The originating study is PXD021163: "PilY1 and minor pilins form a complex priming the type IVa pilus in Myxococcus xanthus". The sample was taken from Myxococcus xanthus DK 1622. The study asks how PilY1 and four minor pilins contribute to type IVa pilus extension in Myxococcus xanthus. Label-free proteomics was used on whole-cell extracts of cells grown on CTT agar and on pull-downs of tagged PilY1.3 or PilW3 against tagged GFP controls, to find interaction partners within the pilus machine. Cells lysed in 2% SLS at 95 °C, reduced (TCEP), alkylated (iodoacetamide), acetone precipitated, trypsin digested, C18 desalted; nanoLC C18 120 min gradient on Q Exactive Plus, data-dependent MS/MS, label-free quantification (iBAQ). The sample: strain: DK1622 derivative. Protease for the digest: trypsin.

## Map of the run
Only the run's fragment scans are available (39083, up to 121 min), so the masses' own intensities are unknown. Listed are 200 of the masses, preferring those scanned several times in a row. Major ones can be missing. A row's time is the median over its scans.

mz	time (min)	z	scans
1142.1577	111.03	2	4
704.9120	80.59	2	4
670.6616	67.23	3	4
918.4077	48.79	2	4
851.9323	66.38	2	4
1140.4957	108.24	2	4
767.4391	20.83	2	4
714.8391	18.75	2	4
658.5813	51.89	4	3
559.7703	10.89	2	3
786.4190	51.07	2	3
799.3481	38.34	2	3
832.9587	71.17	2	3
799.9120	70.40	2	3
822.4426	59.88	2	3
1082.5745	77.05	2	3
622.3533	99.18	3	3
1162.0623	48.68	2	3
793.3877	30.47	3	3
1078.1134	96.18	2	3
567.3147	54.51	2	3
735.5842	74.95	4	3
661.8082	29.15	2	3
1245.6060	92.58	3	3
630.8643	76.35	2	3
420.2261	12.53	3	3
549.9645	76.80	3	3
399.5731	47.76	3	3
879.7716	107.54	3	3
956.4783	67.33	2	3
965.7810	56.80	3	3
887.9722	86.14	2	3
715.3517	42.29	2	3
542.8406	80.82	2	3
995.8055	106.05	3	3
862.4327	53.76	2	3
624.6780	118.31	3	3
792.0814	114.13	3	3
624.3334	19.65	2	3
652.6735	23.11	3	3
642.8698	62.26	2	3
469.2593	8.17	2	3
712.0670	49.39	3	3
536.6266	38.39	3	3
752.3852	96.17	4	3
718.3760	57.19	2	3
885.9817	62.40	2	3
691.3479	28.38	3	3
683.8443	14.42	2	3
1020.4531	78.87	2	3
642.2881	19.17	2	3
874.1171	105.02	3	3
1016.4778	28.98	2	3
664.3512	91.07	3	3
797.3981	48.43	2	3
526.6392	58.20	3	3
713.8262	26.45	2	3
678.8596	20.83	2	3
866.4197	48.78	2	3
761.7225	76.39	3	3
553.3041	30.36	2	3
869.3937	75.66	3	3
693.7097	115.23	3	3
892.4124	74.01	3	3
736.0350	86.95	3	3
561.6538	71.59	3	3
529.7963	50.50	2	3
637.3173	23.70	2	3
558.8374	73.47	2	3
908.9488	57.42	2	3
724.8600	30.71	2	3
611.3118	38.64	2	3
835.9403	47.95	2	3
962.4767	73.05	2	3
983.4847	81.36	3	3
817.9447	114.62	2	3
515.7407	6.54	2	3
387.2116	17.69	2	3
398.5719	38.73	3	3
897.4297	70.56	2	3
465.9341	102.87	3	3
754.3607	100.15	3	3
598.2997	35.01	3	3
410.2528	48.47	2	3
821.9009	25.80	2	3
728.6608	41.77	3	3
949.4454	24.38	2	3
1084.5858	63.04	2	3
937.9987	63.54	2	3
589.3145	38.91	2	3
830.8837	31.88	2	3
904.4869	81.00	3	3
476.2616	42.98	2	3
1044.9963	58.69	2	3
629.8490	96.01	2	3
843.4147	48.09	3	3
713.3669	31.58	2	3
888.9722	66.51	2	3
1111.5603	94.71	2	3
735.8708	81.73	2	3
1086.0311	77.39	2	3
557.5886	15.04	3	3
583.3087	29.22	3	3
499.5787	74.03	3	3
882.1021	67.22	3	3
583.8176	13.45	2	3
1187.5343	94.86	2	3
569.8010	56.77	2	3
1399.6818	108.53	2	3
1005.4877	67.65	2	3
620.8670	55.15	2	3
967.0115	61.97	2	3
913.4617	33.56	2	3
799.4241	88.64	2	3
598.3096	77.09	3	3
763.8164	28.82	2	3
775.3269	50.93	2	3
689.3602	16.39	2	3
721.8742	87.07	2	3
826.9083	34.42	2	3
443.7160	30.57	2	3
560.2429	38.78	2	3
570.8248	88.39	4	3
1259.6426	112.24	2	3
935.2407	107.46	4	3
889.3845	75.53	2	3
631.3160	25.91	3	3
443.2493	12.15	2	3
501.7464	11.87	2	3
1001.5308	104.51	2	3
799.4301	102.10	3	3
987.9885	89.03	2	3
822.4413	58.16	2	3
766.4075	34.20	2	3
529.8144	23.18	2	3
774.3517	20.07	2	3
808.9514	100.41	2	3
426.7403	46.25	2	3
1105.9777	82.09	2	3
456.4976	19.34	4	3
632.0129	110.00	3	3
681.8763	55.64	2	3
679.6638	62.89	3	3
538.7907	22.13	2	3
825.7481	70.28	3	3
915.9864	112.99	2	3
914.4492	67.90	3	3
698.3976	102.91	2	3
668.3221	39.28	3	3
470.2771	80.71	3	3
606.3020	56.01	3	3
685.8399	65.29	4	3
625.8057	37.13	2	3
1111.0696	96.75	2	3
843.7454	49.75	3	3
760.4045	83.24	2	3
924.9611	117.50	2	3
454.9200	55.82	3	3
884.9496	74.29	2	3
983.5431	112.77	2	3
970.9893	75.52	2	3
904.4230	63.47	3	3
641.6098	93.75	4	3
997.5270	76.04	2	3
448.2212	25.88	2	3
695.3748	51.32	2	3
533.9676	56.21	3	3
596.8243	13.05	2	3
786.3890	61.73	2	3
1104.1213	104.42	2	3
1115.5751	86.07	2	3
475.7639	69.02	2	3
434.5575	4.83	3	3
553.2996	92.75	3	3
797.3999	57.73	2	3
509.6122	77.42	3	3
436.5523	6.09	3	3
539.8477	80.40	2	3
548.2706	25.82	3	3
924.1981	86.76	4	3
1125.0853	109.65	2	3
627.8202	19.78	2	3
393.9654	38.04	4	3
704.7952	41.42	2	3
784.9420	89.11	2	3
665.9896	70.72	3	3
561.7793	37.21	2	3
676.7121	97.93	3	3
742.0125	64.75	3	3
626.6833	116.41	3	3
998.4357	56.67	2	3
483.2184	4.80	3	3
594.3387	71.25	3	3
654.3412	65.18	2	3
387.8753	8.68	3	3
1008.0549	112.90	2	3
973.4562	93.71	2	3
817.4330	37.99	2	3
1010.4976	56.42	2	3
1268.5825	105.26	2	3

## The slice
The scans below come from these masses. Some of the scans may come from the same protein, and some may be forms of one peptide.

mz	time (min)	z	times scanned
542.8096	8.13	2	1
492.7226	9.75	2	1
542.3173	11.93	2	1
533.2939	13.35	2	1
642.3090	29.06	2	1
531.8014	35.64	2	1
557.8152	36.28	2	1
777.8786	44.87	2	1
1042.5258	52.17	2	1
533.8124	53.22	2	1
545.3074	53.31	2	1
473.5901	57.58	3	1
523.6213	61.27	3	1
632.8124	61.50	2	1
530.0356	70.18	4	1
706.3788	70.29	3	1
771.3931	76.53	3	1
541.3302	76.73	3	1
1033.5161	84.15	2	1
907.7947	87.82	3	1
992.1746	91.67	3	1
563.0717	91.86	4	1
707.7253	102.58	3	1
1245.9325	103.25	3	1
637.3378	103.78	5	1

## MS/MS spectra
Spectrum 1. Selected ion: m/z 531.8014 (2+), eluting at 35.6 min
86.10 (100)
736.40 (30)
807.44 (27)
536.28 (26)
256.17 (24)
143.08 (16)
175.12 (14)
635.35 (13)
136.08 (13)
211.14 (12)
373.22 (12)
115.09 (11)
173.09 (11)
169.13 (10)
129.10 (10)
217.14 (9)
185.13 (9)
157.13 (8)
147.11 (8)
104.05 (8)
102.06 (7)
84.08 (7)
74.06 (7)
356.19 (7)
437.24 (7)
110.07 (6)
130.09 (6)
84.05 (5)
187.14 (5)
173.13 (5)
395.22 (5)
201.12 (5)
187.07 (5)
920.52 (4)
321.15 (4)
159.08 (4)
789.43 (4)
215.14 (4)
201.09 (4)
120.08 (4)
Top hit: AALATVYPTR (confidence 0.99)
Source protein: Phosphate acyltransferase (plsX, Q1D9B1)
Peaks accounted for:
175.12  y1
373.22  y3
536.28  y4
635.35  y5
736.40  y6
807.44  y7
920.52  y8
143.08  b2
256.17  b3
356.19  y3-NH3
789.43  y7-H2O
395.22  y7-H2O++
115.09  a2
157.13  int AL-CO
173.09  int AT
173.13  int TV-CO
185.13  int AL
201.12  int TV
74.06  imm(T)
86.10  imm(L/I)
136.08  imm(Y)

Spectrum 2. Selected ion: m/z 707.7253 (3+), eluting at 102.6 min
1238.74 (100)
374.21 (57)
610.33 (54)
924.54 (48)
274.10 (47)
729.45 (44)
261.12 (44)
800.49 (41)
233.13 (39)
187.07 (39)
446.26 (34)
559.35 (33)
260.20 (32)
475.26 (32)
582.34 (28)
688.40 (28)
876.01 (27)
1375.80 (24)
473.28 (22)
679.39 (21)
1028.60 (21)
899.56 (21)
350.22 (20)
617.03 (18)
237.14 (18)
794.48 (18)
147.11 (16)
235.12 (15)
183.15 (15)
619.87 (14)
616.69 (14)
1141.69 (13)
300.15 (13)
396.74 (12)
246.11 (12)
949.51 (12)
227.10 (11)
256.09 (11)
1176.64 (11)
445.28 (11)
Top hit: SGEPYLVHPLEVAGILGELK (confidence 0.99)
Source protein: GTP pyrophosphokinase (relA, O52177)
Peaks accounted for:
147.11  y1
260.20  y2
446.26  y4
559.35  y5
729.45  y7
800.49  y8
899.56  y9
1028.60  y10
1141.69  y11
1238.74  y12
619.87  y12++
1375.80  y13
688.40  y13++
794.48  y15++
876.01  y16++
924.54  y17++
616.69  y17+++
274.10  b3
679.39  y13-H2O++
256.09  b3-H2O
246.11  a3
187.07  int GE
227.10  int EP
233.13  int PY-CO
235.12  int HP
237.14  int VH
261.12  int PY
300.15  int EVA
350.22  int LVH
374.21  int PYL
473.28  int PYLV
610.33  int PYLVH
617.03  y17+++ M+1

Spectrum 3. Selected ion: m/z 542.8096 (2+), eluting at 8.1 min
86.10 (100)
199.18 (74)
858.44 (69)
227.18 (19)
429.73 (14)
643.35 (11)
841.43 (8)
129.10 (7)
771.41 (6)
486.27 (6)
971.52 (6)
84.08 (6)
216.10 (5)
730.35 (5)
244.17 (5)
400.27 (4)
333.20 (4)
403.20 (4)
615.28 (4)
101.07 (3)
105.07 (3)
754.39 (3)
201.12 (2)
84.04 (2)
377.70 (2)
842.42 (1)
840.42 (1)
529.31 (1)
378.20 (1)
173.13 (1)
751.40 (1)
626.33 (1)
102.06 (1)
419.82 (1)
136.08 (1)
Top hit: IISQNERPK (confidence 0.99)
Source protein: Phosphate acyltransferase (plsX, Q1D9B1)
Peaks accounted for:
244.17  y2
400.27  y3
529.31  y4
643.35  y5
771.41  y6
858.44  y7
429.73  y7++
971.52  y8
486.27  y8++
227.18  b2
129.10  y1-H2O
626.33  y5-NH3
754.39  y6-NH3
377.70  y6-NH3++
199.18  a2
173.13  int IS-CO
201.12  int IS
216.10  int SQ
84.04  imm(E-H2O)
84.08  imm(K-NH3)
86.10  imm(L/I)
101.07  imm(Q)
102.06  imm(E)

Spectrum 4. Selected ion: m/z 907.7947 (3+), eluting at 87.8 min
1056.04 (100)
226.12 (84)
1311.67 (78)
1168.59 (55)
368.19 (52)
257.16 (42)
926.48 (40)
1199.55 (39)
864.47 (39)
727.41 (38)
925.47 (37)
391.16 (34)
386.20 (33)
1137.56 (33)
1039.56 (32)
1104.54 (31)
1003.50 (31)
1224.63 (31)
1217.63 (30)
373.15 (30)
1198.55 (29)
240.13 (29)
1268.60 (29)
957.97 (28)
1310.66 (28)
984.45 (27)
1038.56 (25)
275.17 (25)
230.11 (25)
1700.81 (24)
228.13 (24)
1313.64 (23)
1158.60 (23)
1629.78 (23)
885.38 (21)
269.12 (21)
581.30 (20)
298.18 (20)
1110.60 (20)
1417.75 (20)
Top hit: VGTQPQPVTIAFDVMGTDHGPAEVVR (confidence 0.90)
Source protein: Phosphate acyltransferase (plsX, Q1D9B1)
Peaks accounted for:
727.41  y7
864.47  y8
1137.56  y11
1268.60  y12
1629.78  y15
1700.81  y16
957.97  y18++
1056.04  y20++
1168.59  y22++
1311.67  y25++
386.20  b4
257.16  y2-NH3
240.13  b3-H2O
368.19  b4-H2O
226.12  int QP
230.11  int TQ
298.18  int PVT

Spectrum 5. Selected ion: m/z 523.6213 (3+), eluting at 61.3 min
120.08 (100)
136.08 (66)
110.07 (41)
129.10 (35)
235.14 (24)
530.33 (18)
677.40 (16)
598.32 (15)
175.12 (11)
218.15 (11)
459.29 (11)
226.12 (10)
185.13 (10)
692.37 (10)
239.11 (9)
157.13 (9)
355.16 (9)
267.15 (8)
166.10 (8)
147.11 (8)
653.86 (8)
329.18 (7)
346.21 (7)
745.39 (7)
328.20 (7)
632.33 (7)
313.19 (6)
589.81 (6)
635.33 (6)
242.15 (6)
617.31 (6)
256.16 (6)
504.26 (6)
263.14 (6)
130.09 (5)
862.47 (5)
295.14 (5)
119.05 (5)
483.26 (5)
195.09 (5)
Top hit: YVKPQEFFALQAK (confidence 0.99)
Source protein: GTP pyrophosphokinase (relA, O52177)
Peaks accounted for:
147.11  y1
218.15  y2
346.21  y3
459.29  y4
530.33  y5
677.40  y6
589.81  y10++
653.86  y11++
263.14  b2
745.39  b6
129.10  y1-H2O
130.09  y1-NH3
328.20  y3-H2O
329.18  y3-NH3
235.14  a2
157.13  int AL-CO
185.13  int AL
226.12  int PQ
242.15  int LQ
267.15  int FF-CO
295.14  int FF
313.19  int ALQ
355.16  int PQE
483.26  int KPQE
120.08  imm(F)
136.08  imm(Y)

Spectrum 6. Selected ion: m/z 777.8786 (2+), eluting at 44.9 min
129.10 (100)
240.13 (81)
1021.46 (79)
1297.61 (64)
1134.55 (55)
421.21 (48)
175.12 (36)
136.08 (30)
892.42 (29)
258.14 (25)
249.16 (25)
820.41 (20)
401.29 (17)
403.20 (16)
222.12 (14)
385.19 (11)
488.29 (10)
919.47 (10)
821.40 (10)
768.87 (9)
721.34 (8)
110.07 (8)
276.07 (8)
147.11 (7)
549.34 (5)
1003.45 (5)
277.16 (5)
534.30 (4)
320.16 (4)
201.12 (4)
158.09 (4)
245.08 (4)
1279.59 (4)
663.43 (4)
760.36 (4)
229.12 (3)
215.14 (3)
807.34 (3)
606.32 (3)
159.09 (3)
Top hit: EKYIEDTC(cam)DLIR (confidence 0.99)
Source protein: GTP pyrophosphokinase (relA, O52177)
Peaks accounted for:
175.12  y1
401.29  y3
892.42  y7
1021.46  y8
1134.55  y9
1297.61  y10
258.14  b2
421.21  b3
534.30  b4
158.09  y1-NH3
1003.45  y8-H2O
1279.59  y10-H2O
240.13  b2-H2O
403.20  b3-H2O
768.87  p-H2O++
201.12  int DL-CO
229.12  int DL
245.08  int ED
249.16  int YI-CO
276.07  int C(cam)D
277.16  int YI
136.08  imm(Y)

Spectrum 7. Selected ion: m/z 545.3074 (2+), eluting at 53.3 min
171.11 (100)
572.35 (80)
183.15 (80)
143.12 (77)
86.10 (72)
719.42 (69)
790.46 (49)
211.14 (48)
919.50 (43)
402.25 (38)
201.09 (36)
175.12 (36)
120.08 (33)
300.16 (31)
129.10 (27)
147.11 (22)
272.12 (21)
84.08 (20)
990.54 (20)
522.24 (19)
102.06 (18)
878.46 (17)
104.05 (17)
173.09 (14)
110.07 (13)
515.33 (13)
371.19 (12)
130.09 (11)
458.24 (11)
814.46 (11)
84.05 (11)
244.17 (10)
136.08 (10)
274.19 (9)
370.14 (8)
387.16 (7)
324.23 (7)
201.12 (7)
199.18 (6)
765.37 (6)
Top hit: VAEAFGLGAVR (confidence 0.99)
Source protein: Homoserine kinase (thrB, Q1D9D0)
Peaks accounted for:
175.12  y1
274.19  y2
402.25  y4
515.33  y5
572.35  y6
719.42  y7
790.46  y8
919.50  y9
990.54  y10
171.11  b2
300.16  b3
371.19  b4
143.12  a2
173.09  int AE-CO
201.09  int AE
272.12  int AEA
84.05  imm(E-H2O)
86.10  imm(L/I)
102.06  imm(E)
120.08  imm(F)

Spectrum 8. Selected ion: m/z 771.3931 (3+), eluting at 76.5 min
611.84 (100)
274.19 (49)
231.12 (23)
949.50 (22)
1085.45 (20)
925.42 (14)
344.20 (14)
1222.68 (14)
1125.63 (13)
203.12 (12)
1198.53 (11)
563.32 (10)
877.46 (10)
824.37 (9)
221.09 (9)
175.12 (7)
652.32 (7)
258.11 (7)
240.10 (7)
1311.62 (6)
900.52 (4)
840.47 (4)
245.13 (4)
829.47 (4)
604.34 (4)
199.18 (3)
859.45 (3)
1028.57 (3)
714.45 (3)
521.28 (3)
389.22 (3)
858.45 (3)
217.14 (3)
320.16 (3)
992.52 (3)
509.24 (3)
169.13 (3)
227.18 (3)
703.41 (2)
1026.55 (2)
Top hit: EQVTTPLGQFNAWHVTGTAVR (confidence 0.90)
Source protein: DUF3108 domain-containing protein (MXAN_2637, Q1D917)
Peaks accounted for:
175.12  y1
274.19  y2
604.34  y6
703.41  y7
840.47  y8
1026.55  y9
877.46  y16++
258.11  b2
240.10  b2-H2O
Probable co-eluting peptide: VMLLC(cam)TGDMGFAAR, 2+, precursor 771.37. Ions: b2 231.12, b3 344.20, y5 521.28, y6 652.32, y8 824.37, y9 925.42, y10 1085.45, y11 1198.53, y12 1311.62

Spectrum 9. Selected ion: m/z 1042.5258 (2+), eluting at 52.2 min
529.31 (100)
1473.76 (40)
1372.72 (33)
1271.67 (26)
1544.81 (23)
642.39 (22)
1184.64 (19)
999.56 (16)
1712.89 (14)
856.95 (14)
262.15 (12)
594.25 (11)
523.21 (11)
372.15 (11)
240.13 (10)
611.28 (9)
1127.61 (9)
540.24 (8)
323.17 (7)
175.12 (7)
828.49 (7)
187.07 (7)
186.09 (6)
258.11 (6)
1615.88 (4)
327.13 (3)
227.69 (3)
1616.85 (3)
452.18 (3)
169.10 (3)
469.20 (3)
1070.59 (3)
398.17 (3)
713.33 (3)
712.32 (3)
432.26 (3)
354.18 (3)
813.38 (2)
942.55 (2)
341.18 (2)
Top hit: ADANPAATTSGGAGNSVLPGLSR (confidence 0.99)
Source protein: GTP pyrophosphokinase (relA, O52177)
Peaks accounted for:
175.12  y1
262.15  y2
432.26  y4
529.31  y5
642.39  y6
828.49  y8
942.55  y9
999.56  y10
1070.59  y11
1127.61  y12
1184.64  y13
1271.67  y14
1372.72  y15
1473.76  y16
1544.81  y17
1712.89  y19
856.95  y19++
187.07  b2
258.11  b3
372.15  b4
469.20  b5
540.24  b6
611.28  b7
712.32  b8
813.38  b9
452.18  b5-NH3
523.21  b6-NH3
594.25  b7-NH3
169.10  int PA
186.09  int AN
240.13  int PAA
341.18  int PAAT
354.18  int ANPA
398.17  int DANP

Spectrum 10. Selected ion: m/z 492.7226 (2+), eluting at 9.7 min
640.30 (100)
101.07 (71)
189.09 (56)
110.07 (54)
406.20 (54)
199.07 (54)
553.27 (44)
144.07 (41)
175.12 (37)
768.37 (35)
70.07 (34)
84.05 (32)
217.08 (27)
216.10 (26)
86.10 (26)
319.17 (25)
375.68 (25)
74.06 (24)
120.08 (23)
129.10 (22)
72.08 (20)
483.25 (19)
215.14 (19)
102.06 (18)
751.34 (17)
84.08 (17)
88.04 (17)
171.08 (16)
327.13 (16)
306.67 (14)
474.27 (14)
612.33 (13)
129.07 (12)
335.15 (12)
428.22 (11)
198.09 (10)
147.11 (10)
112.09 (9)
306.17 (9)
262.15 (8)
Top hit: DTQSFSGSR (confidence 0.99)
Source protein: Homoserine kinase (thrB, Q1D9D0)
Peaks accounted for:
175.12  y1
262.15  y2
319.17  y3
406.20  y4
553.27  y5
640.30  y6
768.37  y7
217.08  b2
751.34  y7-NH3
375.68  y7-H2O++
199.07  b2-H2O
327.13  b3-H2O
88.04  a1
189.09  a2
198.09  int QS-H2O
216.10  int QS
74.06  imm(T)
84.05  imm(Q-NH3)
101.07  imm(Q)
112.09  imm(R-NH3)
120.08  imm(F)

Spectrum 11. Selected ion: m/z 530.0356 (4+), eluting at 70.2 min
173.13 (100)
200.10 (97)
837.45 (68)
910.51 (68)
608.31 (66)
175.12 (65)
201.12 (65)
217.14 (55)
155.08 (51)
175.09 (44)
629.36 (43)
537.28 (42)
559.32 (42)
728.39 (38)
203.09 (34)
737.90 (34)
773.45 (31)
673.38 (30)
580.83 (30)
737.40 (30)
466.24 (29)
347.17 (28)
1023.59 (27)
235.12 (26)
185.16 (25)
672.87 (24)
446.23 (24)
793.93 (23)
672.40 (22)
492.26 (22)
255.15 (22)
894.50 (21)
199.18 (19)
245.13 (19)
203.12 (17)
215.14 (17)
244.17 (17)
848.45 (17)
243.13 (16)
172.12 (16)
Top hit: GAAMLSLESPHIHTLLVGDR (confidence 0.99)
Source protein: Phosphate acyltransferase (plsX, Q1D9B1)
Peaks accounted for:
175.12  y1
347.17  y3
446.23  y4
559.32  y5
672.40  y6
773.45  y7
910.51  y8
1023.59  y9
580.83  y10++
629.36  y11++
672.87  y12++
737.40  y13++
793.93  y14++
837.45  y15++
200.10  b3
728.39  y13-H2O++
173.13  int LS-CO
175.09  int AM-CO
201.12  int LS
203.09  int AM
215.14  int TL
217.14  int ML-CO
235.12  int PH
243.13  int LE
245.13  int ML
673.38  y12++ M+1
737.90  y13++ M+1

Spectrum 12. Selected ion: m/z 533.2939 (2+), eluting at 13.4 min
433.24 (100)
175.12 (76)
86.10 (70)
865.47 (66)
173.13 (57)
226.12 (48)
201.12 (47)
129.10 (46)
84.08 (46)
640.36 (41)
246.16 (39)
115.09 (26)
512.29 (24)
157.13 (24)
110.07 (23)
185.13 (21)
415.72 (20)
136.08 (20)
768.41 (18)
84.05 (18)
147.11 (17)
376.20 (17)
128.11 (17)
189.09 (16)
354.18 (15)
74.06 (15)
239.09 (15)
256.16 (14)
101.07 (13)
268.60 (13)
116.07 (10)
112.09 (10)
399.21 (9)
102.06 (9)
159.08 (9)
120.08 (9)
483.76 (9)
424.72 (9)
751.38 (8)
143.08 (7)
Top hit: VTPQQLSHR (confidence 0.99)
Source protein: GTP pyrophosphokinase (relA, O52177)
Peaks accounted for:
175.12  y1
399.21  y3
512.29  y4
640.36  y5
768.41  y6
865.47  y7
433.24  y7++
483.76  y8++
201.12  b2
751.38  y6-NH3
376.20  y6-NH3++
424.72  y7-NH3++
173.13  a2
226.12  int PQ
354.18  int PQQ
74.06  imm(T)
84.05  imm(Q-NH3)
86.10  imm(L/I)
101.07  imm(Q)
110.07  imm(H)
112.09  imm(R-NH3)

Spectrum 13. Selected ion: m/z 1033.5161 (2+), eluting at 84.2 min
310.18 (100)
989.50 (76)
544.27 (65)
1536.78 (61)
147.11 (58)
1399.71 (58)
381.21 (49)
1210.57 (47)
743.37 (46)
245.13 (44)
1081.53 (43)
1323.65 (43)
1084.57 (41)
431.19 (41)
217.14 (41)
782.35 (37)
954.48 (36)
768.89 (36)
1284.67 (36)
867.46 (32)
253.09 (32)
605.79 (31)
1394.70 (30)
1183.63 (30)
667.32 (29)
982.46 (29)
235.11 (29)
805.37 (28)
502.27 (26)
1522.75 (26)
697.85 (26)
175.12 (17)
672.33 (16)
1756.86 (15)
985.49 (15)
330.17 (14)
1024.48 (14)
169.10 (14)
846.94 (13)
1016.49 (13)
Top hit: MLEGVHDTVVELAQYAYK (confidence 0.99)
Source protein: Phosphate acyltransferase (plsX, Q1D9B1)
Peaks accounted for:
147.11  y1
310.18  y2
381.21  y3
544.27  y4
672.33  y5
743.37  y6
985.49  y8
1084.57  y9
1183.63  y10
1284.67  y11
1399.71  y12
1536.78  y13
768.89  y13++
846.94  y15++
245.13  b2
431.19  b4
667.32  b6
782.35  b7
982.46  b9
1081.53  b10
1210.57  b11
605.79  b11++
1323.65  b12
1394.70  b13
697.85  b13++
1522.75  b14
1756.86  b16
217.14  a2
235.11  int YA
253.09  int HD

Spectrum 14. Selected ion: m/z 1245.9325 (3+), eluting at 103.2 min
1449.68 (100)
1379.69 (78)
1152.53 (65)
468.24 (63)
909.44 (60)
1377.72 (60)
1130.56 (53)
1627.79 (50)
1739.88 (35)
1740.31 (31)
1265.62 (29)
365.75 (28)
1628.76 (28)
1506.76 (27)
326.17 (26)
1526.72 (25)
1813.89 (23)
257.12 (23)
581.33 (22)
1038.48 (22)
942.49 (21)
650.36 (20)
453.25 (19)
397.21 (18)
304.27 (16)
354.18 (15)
Top hit: no reliable match

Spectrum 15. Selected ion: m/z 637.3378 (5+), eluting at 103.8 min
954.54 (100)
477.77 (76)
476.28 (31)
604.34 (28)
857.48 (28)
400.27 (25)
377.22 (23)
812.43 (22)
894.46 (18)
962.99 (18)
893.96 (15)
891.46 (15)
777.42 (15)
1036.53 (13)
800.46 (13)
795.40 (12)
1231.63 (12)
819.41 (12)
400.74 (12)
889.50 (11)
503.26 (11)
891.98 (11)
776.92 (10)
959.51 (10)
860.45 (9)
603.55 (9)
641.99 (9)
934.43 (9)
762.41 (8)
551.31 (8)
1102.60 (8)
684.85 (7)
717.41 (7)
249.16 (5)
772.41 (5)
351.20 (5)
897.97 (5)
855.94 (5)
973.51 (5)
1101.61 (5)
Top hit: SADDLRFESALLAHLAAYHFPGPVQVTTR (confidence 0.90)
Source protein: Homoserine kinase (thrB, Q1D9D0)
Peaks accounted for:
377.22  y3
476.28  y4
604.34  y5
800.46  y7
400.74  y7++
857.48  y8
954.54  y9
477.77  y9++
1101.61  y10
551.31  y10++
772.41  y14++
934.43  b8
855.94  b16++
891.46  b17++
860.45  b24+++
1231.63  b23-H2O++
351.20  int PGPV

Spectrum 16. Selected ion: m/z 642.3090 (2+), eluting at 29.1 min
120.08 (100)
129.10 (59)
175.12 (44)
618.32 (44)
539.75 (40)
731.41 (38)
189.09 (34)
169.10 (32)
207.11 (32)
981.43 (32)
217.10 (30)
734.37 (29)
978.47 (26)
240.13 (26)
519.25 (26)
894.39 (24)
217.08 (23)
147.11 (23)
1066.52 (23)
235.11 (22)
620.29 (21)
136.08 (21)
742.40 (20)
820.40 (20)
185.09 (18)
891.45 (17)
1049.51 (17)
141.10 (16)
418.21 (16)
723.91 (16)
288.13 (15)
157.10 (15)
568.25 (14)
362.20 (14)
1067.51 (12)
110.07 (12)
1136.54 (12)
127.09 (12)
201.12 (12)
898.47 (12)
Top hit: FSASASLSQEEK (confidence 0.99)
Source protein: GTP pyrophosphokinase (relA, O52177)
Peaks accounted for:
147.11  y1
620.29  y5
820.40  y7
891.45  y8
978.47  y9
1049.51  y10
1136.54  y11
235.11  b2
129.10  y1-H2O
217.10  b2-H2O
288.13  b3-H2O
207.11  a2
120.08  imm(F)

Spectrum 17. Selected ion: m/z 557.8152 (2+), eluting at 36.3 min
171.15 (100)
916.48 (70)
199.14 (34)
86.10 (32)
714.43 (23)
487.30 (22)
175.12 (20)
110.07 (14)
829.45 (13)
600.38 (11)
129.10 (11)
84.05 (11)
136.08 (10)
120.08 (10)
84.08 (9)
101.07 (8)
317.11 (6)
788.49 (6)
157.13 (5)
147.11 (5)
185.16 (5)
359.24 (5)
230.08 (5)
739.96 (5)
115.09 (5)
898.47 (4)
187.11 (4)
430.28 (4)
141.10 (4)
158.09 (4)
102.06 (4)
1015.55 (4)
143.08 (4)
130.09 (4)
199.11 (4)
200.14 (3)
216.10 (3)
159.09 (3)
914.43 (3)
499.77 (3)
Top hit: VVSN(deam)NLGAAIR (confidence 0.99)
Source protein: Phosphate acyltransferase (plsX, Q1D9B1)
Peaks accounted for:
175.12  y1
359.24  y3
430.28  y4
487.30  y5
600.38  y6
714.43  y7
829.45  y8
916.48  y9
1015.55  y10
199.14  b2
158.09  y1-NH3
898.47  y9-H2O
499.77  y10-NH3++
171.15  a2
115.09  int AA-CO
143.08  int AA
187.11  int VS
230.08  int N(deam)N
317.11  int SN(deam)N
86.10  imm(L/I)

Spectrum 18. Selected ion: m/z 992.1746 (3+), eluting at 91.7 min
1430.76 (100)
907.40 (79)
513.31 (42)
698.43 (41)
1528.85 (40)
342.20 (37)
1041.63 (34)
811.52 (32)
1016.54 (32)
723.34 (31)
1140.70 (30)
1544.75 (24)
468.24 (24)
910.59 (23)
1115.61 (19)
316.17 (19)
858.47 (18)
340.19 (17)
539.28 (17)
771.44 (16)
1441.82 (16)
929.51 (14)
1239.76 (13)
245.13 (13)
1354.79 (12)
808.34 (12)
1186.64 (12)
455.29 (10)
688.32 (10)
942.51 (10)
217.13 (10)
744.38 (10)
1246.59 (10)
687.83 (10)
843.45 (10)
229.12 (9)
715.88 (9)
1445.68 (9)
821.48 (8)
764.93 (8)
Top hit: HHAEEGFVPLEQAVPFAVSASPTALVDR (confidence 0.90)
Source protein: Cytokinin riboside 5'-monophosphate phosphoribohydrolase (MXAN_4631, Q1D3H6)
Peaks accounted for:
771.44  y7
858.47  y8
929.51  y9
1016.54  y10
1115.61  y11
1186.64  y12
1430.76  y14
715.88  y14++
808.34  b7
907.40  b8
1246.59  b11
687.83  b12++
1445.68  b13
723.34  b13++
1544.75  b14
217.13  int PF-CO
245.13  int PF
316.17  int PFA
340.19  int PLE
468.24  int PLEQ
539.28  int PLEQA
688.32  b12++ M+1
Probable co-eluting peptide: LDIISSDVVMVLGKPQIR, 2+, precursor 992.07. Ions: b2 229.12, b3 342.20, b4 455.29, y4 513.31, y6 698.43, b7 744.38, y7 811.52, b8 843.45, y8 910.59, b9 942.51, y9 1041.63, y10 1140.70, y11 1239.76, y12 1354.79, y13 1441.82, y14 1528.85

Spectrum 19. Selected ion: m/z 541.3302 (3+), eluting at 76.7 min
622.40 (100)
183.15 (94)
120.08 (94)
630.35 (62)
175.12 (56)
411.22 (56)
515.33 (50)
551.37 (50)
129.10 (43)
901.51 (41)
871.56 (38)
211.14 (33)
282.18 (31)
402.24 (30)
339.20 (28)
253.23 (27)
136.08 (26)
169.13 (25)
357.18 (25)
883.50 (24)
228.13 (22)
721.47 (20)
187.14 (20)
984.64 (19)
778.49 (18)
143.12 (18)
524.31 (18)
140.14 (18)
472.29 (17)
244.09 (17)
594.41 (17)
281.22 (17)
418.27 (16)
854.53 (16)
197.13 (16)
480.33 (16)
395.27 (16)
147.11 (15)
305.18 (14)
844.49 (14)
Top hit: RLPLAAVGTIDLGAVR (confidence 0.99)
Source protein: DUF3108 domain-containing protein (MXAN_2637, Q1D917)
Peaks accounted for:
175.12  y1
402.24  y4
515.33  y5
630.35  y6
844.49  y8
901.51  y9
480.33  b4
551.37  b5
622.40  b6
721.47  b7
778.49  b8
883.50  y9-H2O
594.41  a6
228.13  int AVG
282.18  int PLA
357.18  int DLGA
395.27  int LPLA

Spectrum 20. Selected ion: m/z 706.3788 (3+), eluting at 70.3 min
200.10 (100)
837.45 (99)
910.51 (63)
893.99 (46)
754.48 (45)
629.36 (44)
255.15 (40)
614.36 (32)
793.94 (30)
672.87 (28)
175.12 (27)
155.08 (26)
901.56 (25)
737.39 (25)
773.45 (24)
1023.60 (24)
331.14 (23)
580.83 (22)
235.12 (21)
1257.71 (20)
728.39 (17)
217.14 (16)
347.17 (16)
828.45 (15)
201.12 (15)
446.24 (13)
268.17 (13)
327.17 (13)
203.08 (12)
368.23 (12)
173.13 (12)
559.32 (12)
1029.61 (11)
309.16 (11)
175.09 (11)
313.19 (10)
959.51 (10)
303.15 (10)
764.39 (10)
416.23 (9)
Same neutral mass as scan 11, in a different charge state and at about the same time. The peaks in common include scan 11's y8, y9, y10++, y11++, y12++, y13++, y14++ and y15++.
Top hit: GAAMLSLESPHIHTLLVGDR (confidence 0.99)
Source protein: Phosphate acyltransferase (plsX, Q1D9B1)
Peaks accounted for:
175.12  y1
347.17  y3
446.24  y4
559.32  y5
773.45  y7
910.51  y8
1023.60  y9
580.83  y10++
1257.71  y11
629.36  y11++
672.87  y12++
737.39  y13++
793.94  y14++
837.45  y15++
893.99  y16++
959.51  y17++
200.10  b3
331.14  b4
728.39  y13-H2O++
828.45  y15-H2O++
303.15  a4
173.13  int LS-CO
175.09  int AM-CO
201.12  int LS
203.08  int AM
235.12  int PH

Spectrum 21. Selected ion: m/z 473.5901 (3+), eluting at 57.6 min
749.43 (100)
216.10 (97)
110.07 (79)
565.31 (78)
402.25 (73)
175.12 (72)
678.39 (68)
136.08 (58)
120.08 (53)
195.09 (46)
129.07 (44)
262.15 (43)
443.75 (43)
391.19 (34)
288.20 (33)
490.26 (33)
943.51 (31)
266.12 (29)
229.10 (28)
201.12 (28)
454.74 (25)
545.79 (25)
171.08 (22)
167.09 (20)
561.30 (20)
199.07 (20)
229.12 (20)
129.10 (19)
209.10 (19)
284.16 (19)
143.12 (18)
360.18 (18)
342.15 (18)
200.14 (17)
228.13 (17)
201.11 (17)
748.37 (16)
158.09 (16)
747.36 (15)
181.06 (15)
Top hit: TNLFGHALYGAVR (confidence 0.99)
Source protein: Homoserine kinase (thrB, Q1D9D0)
Peaks accounted for:
175.12  y1
402.25  y4
565.31  y5
678.39  y6
749.43  y7
443.75  y8++
943.51  y9
545.79  y10++
216.10  b2
158.09  y1-NH3
199.07  b2-NH3
129.07  int GA
167.09  int GH-CO
195.09  int GH
200.14  int NL-CO
209.10  int HA
228.13  int NL
266.12  int GHA
110.07  imm(H)
120.08  imm(F)
136.08  imm(Y)

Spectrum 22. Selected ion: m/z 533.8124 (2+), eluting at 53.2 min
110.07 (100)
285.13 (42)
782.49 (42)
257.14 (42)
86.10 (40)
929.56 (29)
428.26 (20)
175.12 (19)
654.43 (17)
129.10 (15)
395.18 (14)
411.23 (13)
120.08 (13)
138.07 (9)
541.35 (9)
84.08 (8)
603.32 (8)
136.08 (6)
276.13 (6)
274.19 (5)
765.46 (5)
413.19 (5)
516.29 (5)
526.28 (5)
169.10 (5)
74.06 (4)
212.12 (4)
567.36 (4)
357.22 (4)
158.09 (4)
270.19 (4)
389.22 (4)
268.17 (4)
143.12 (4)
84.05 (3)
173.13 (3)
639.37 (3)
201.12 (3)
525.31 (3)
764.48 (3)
Top hit: HFQLIPGVR (confidence 0.99)
Source protein: Phosphate acyltransferase (plsX, Q1D9B1)
Peaks accounted for:
175.12  y1
274.19  y2
428.26  y4
541.35  y5
654.43  y6
782.49  y7
929.56  y8
285.13  b2
413.19  b3
526.28  b4
639.37  b5
158.09  y1-NH3
411.23  y4-NH3
765.46  y7-NH3
395.18  b3-H2O
257.14  a2
268.17  int IPG
276.13  int FQ
389.22  int FQL
84.05  imm(Q-NH3)
86.10  imm(L/I)
110.07  imm(H)
120.08  imm(F)

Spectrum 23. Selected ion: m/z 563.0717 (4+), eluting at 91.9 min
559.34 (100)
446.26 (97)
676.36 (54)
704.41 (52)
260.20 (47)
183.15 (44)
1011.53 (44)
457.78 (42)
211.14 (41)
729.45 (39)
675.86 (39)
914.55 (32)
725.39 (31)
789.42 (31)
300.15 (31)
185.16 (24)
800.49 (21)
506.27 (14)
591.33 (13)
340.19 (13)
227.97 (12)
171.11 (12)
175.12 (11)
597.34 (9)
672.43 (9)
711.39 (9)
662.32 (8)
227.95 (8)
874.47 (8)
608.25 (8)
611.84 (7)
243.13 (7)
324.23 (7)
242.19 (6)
Compared with scan 2, the neutral mass is about 128.10 Da heavier. The peaks in common include scan 2's y2, y4, y5, y7 and y8.
Top hit: KSGEPYLVHPLEVAGILGELK (confidence 0.99)
Source protein: GTP pyrophosphokinase (relA, O52177)
Peaks accounted for:
260.20  y2
446.26  y4
559.34  y5
672.43  y6
729.45  y7
800.49  y8
662.32  b6
874.47  b8
1011.53  b9
506.27  b9++
675.86  b12++
725.39  b13++
789.42  b15++
242.19  y2-H2O
171.11  int VA
183.15  int PL-CO
211.14  int PL
243.13  int LE
300.15  int EVA
340.19  int PLE
676.36  b12++ M+1

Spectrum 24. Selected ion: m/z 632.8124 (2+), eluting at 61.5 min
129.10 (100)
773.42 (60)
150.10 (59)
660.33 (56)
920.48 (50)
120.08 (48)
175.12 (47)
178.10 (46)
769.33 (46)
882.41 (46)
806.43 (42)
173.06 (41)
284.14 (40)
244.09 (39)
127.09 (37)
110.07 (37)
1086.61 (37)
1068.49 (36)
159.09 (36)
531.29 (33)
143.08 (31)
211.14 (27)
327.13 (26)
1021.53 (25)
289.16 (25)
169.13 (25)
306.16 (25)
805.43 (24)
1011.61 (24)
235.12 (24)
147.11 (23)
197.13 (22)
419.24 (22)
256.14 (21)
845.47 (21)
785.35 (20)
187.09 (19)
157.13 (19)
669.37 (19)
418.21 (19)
Top hit: DGATFLELEGGR (confidence 0.99)
Source protein: Homoserine kinase (thrB, Q1D9D0)
Peaks accounted for:
175.12  y1
289.16  y3
418.21  y4
531.29  y5
660.33  y6
773.42  y7
920.48  y8
1021.53  y9
173.06  b2
244.09  b3
327.13  b4-H2O
120.08  imm(F)

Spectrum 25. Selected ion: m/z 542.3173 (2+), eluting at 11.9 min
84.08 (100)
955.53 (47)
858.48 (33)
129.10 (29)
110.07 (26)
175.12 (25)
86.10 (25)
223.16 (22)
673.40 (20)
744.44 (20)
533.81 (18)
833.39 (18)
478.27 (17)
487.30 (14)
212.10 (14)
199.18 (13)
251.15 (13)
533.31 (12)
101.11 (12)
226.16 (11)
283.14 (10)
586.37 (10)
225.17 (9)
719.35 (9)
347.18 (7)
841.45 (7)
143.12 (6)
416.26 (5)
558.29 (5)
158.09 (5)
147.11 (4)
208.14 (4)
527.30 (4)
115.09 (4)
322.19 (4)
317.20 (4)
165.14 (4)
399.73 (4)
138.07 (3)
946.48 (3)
Top hit: KPNASVAVAAR (confidence 0.99)
Source protein: Phosphate acyltransferase (plsX, Q1D9B1)
Peaks accounted for:
175.12  y1
317.20  y3
416.26  y4
487.30  y5
586.37  y6
673.40  y7
744.44  y8
858.48  y9
955.53  y10
478.27  y10++
226.16  b2
158.09  y1-NH3
841.45  y9-NH3
208.14  b2-H2O
322.19  b3-H2O
101.11  a1
533.31  p-H2O++
533.81  p-NH3++
212.10  int PN
283.14  int PNA
84.08  imm(K-NH3)

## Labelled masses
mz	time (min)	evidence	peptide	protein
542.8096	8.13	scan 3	IISQNERPK	plsX
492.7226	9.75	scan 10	DTQSFSGSR	thrB
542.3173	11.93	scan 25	KPNASVAVAAR	plsX
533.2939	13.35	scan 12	VTPQQLSHR	relA
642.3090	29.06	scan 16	FSASASLSQEEK	relA
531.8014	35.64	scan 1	AALATVYPTR	plsX
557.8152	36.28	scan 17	VVSN(deam)NLGAAIR	plsX
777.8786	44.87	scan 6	EKYIEDTC(cam)DLIR	relA
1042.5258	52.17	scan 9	ADANPAATTSGGAGNSVLPGLSR	relA
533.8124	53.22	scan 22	HFQLIPGVR	plsX
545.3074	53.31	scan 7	VAEAFGLGAVR	thrB
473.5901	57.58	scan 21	TNLFGHALYGAVR	thrB
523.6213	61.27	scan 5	YVKPQEFFALQAK	relA
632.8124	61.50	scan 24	DGATFLELEGGR	thrB
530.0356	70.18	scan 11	GAAMLSLESPHIHTLLVGDR	plsX
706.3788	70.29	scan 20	GAAMLSLESPHIHTLLVGDR	plsX
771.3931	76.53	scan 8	EQVTTPLGQFNAWHVTGTAVR	DUF3108 domain-containing protein (Q1D917)
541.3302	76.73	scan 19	RLPLAAVGTIDLGAVR	DUF3108 domain-containing protein (Q1D917)
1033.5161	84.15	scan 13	MLEGVHDTVVELAQYAYK	plsX
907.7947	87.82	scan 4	VGTQPQPVTIAFDVMGTDHGPAEVVR	plsX
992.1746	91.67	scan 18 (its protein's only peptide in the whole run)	HHAEEGFVPLEQAVPFAVSASPTALVDR	Cytokinin riboside 5'-monophosphate phosphoribohydrolase (Q1D3H6) (rests on one peptide)
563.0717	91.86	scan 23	KSGEPYLVHPLEVAGILGELK	relA
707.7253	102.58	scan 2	SGEPYLVHPLEVAGILGELK	relA
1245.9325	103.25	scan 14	unassigned	-
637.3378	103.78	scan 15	SADDLRFESALLAHLAAYHFPGPVQVTTR	thrB

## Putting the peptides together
- Scans 1, 3, 4, 11, 13, 17, 20, 22 and 25: 8 peptides of Phosphate acyltransferase (plsX, Q1D9B1). These scans cover residues 2-47, 86-96, 122-130, 132-141, 181-189, 251-268 and 330-340 of its 345 residues.
- Scans 2, 5, 6, 9, 12, 16 and 23: 7 peptides of GTP pyrophosphokinase (relA, O52177). These scans cover residues 58-78, 124-135, 210-222, 231-242, 554-562 and 578-600 of its 757 residues.
- Scans 7, 10, 15, 21 and 24: 5 peptides of Homoserine kinase (thrB, Q1D9D0). These scans cover residues 15-25, 57-97, 132-140 and 263-275 of its 323 residues.
- Scans 8 and 19: 2 peptides of DUF3108 domain-containing protein (MXAN_2637, Q1D917). These scans cover residues 219-239 and 259-274 of its 298 residues.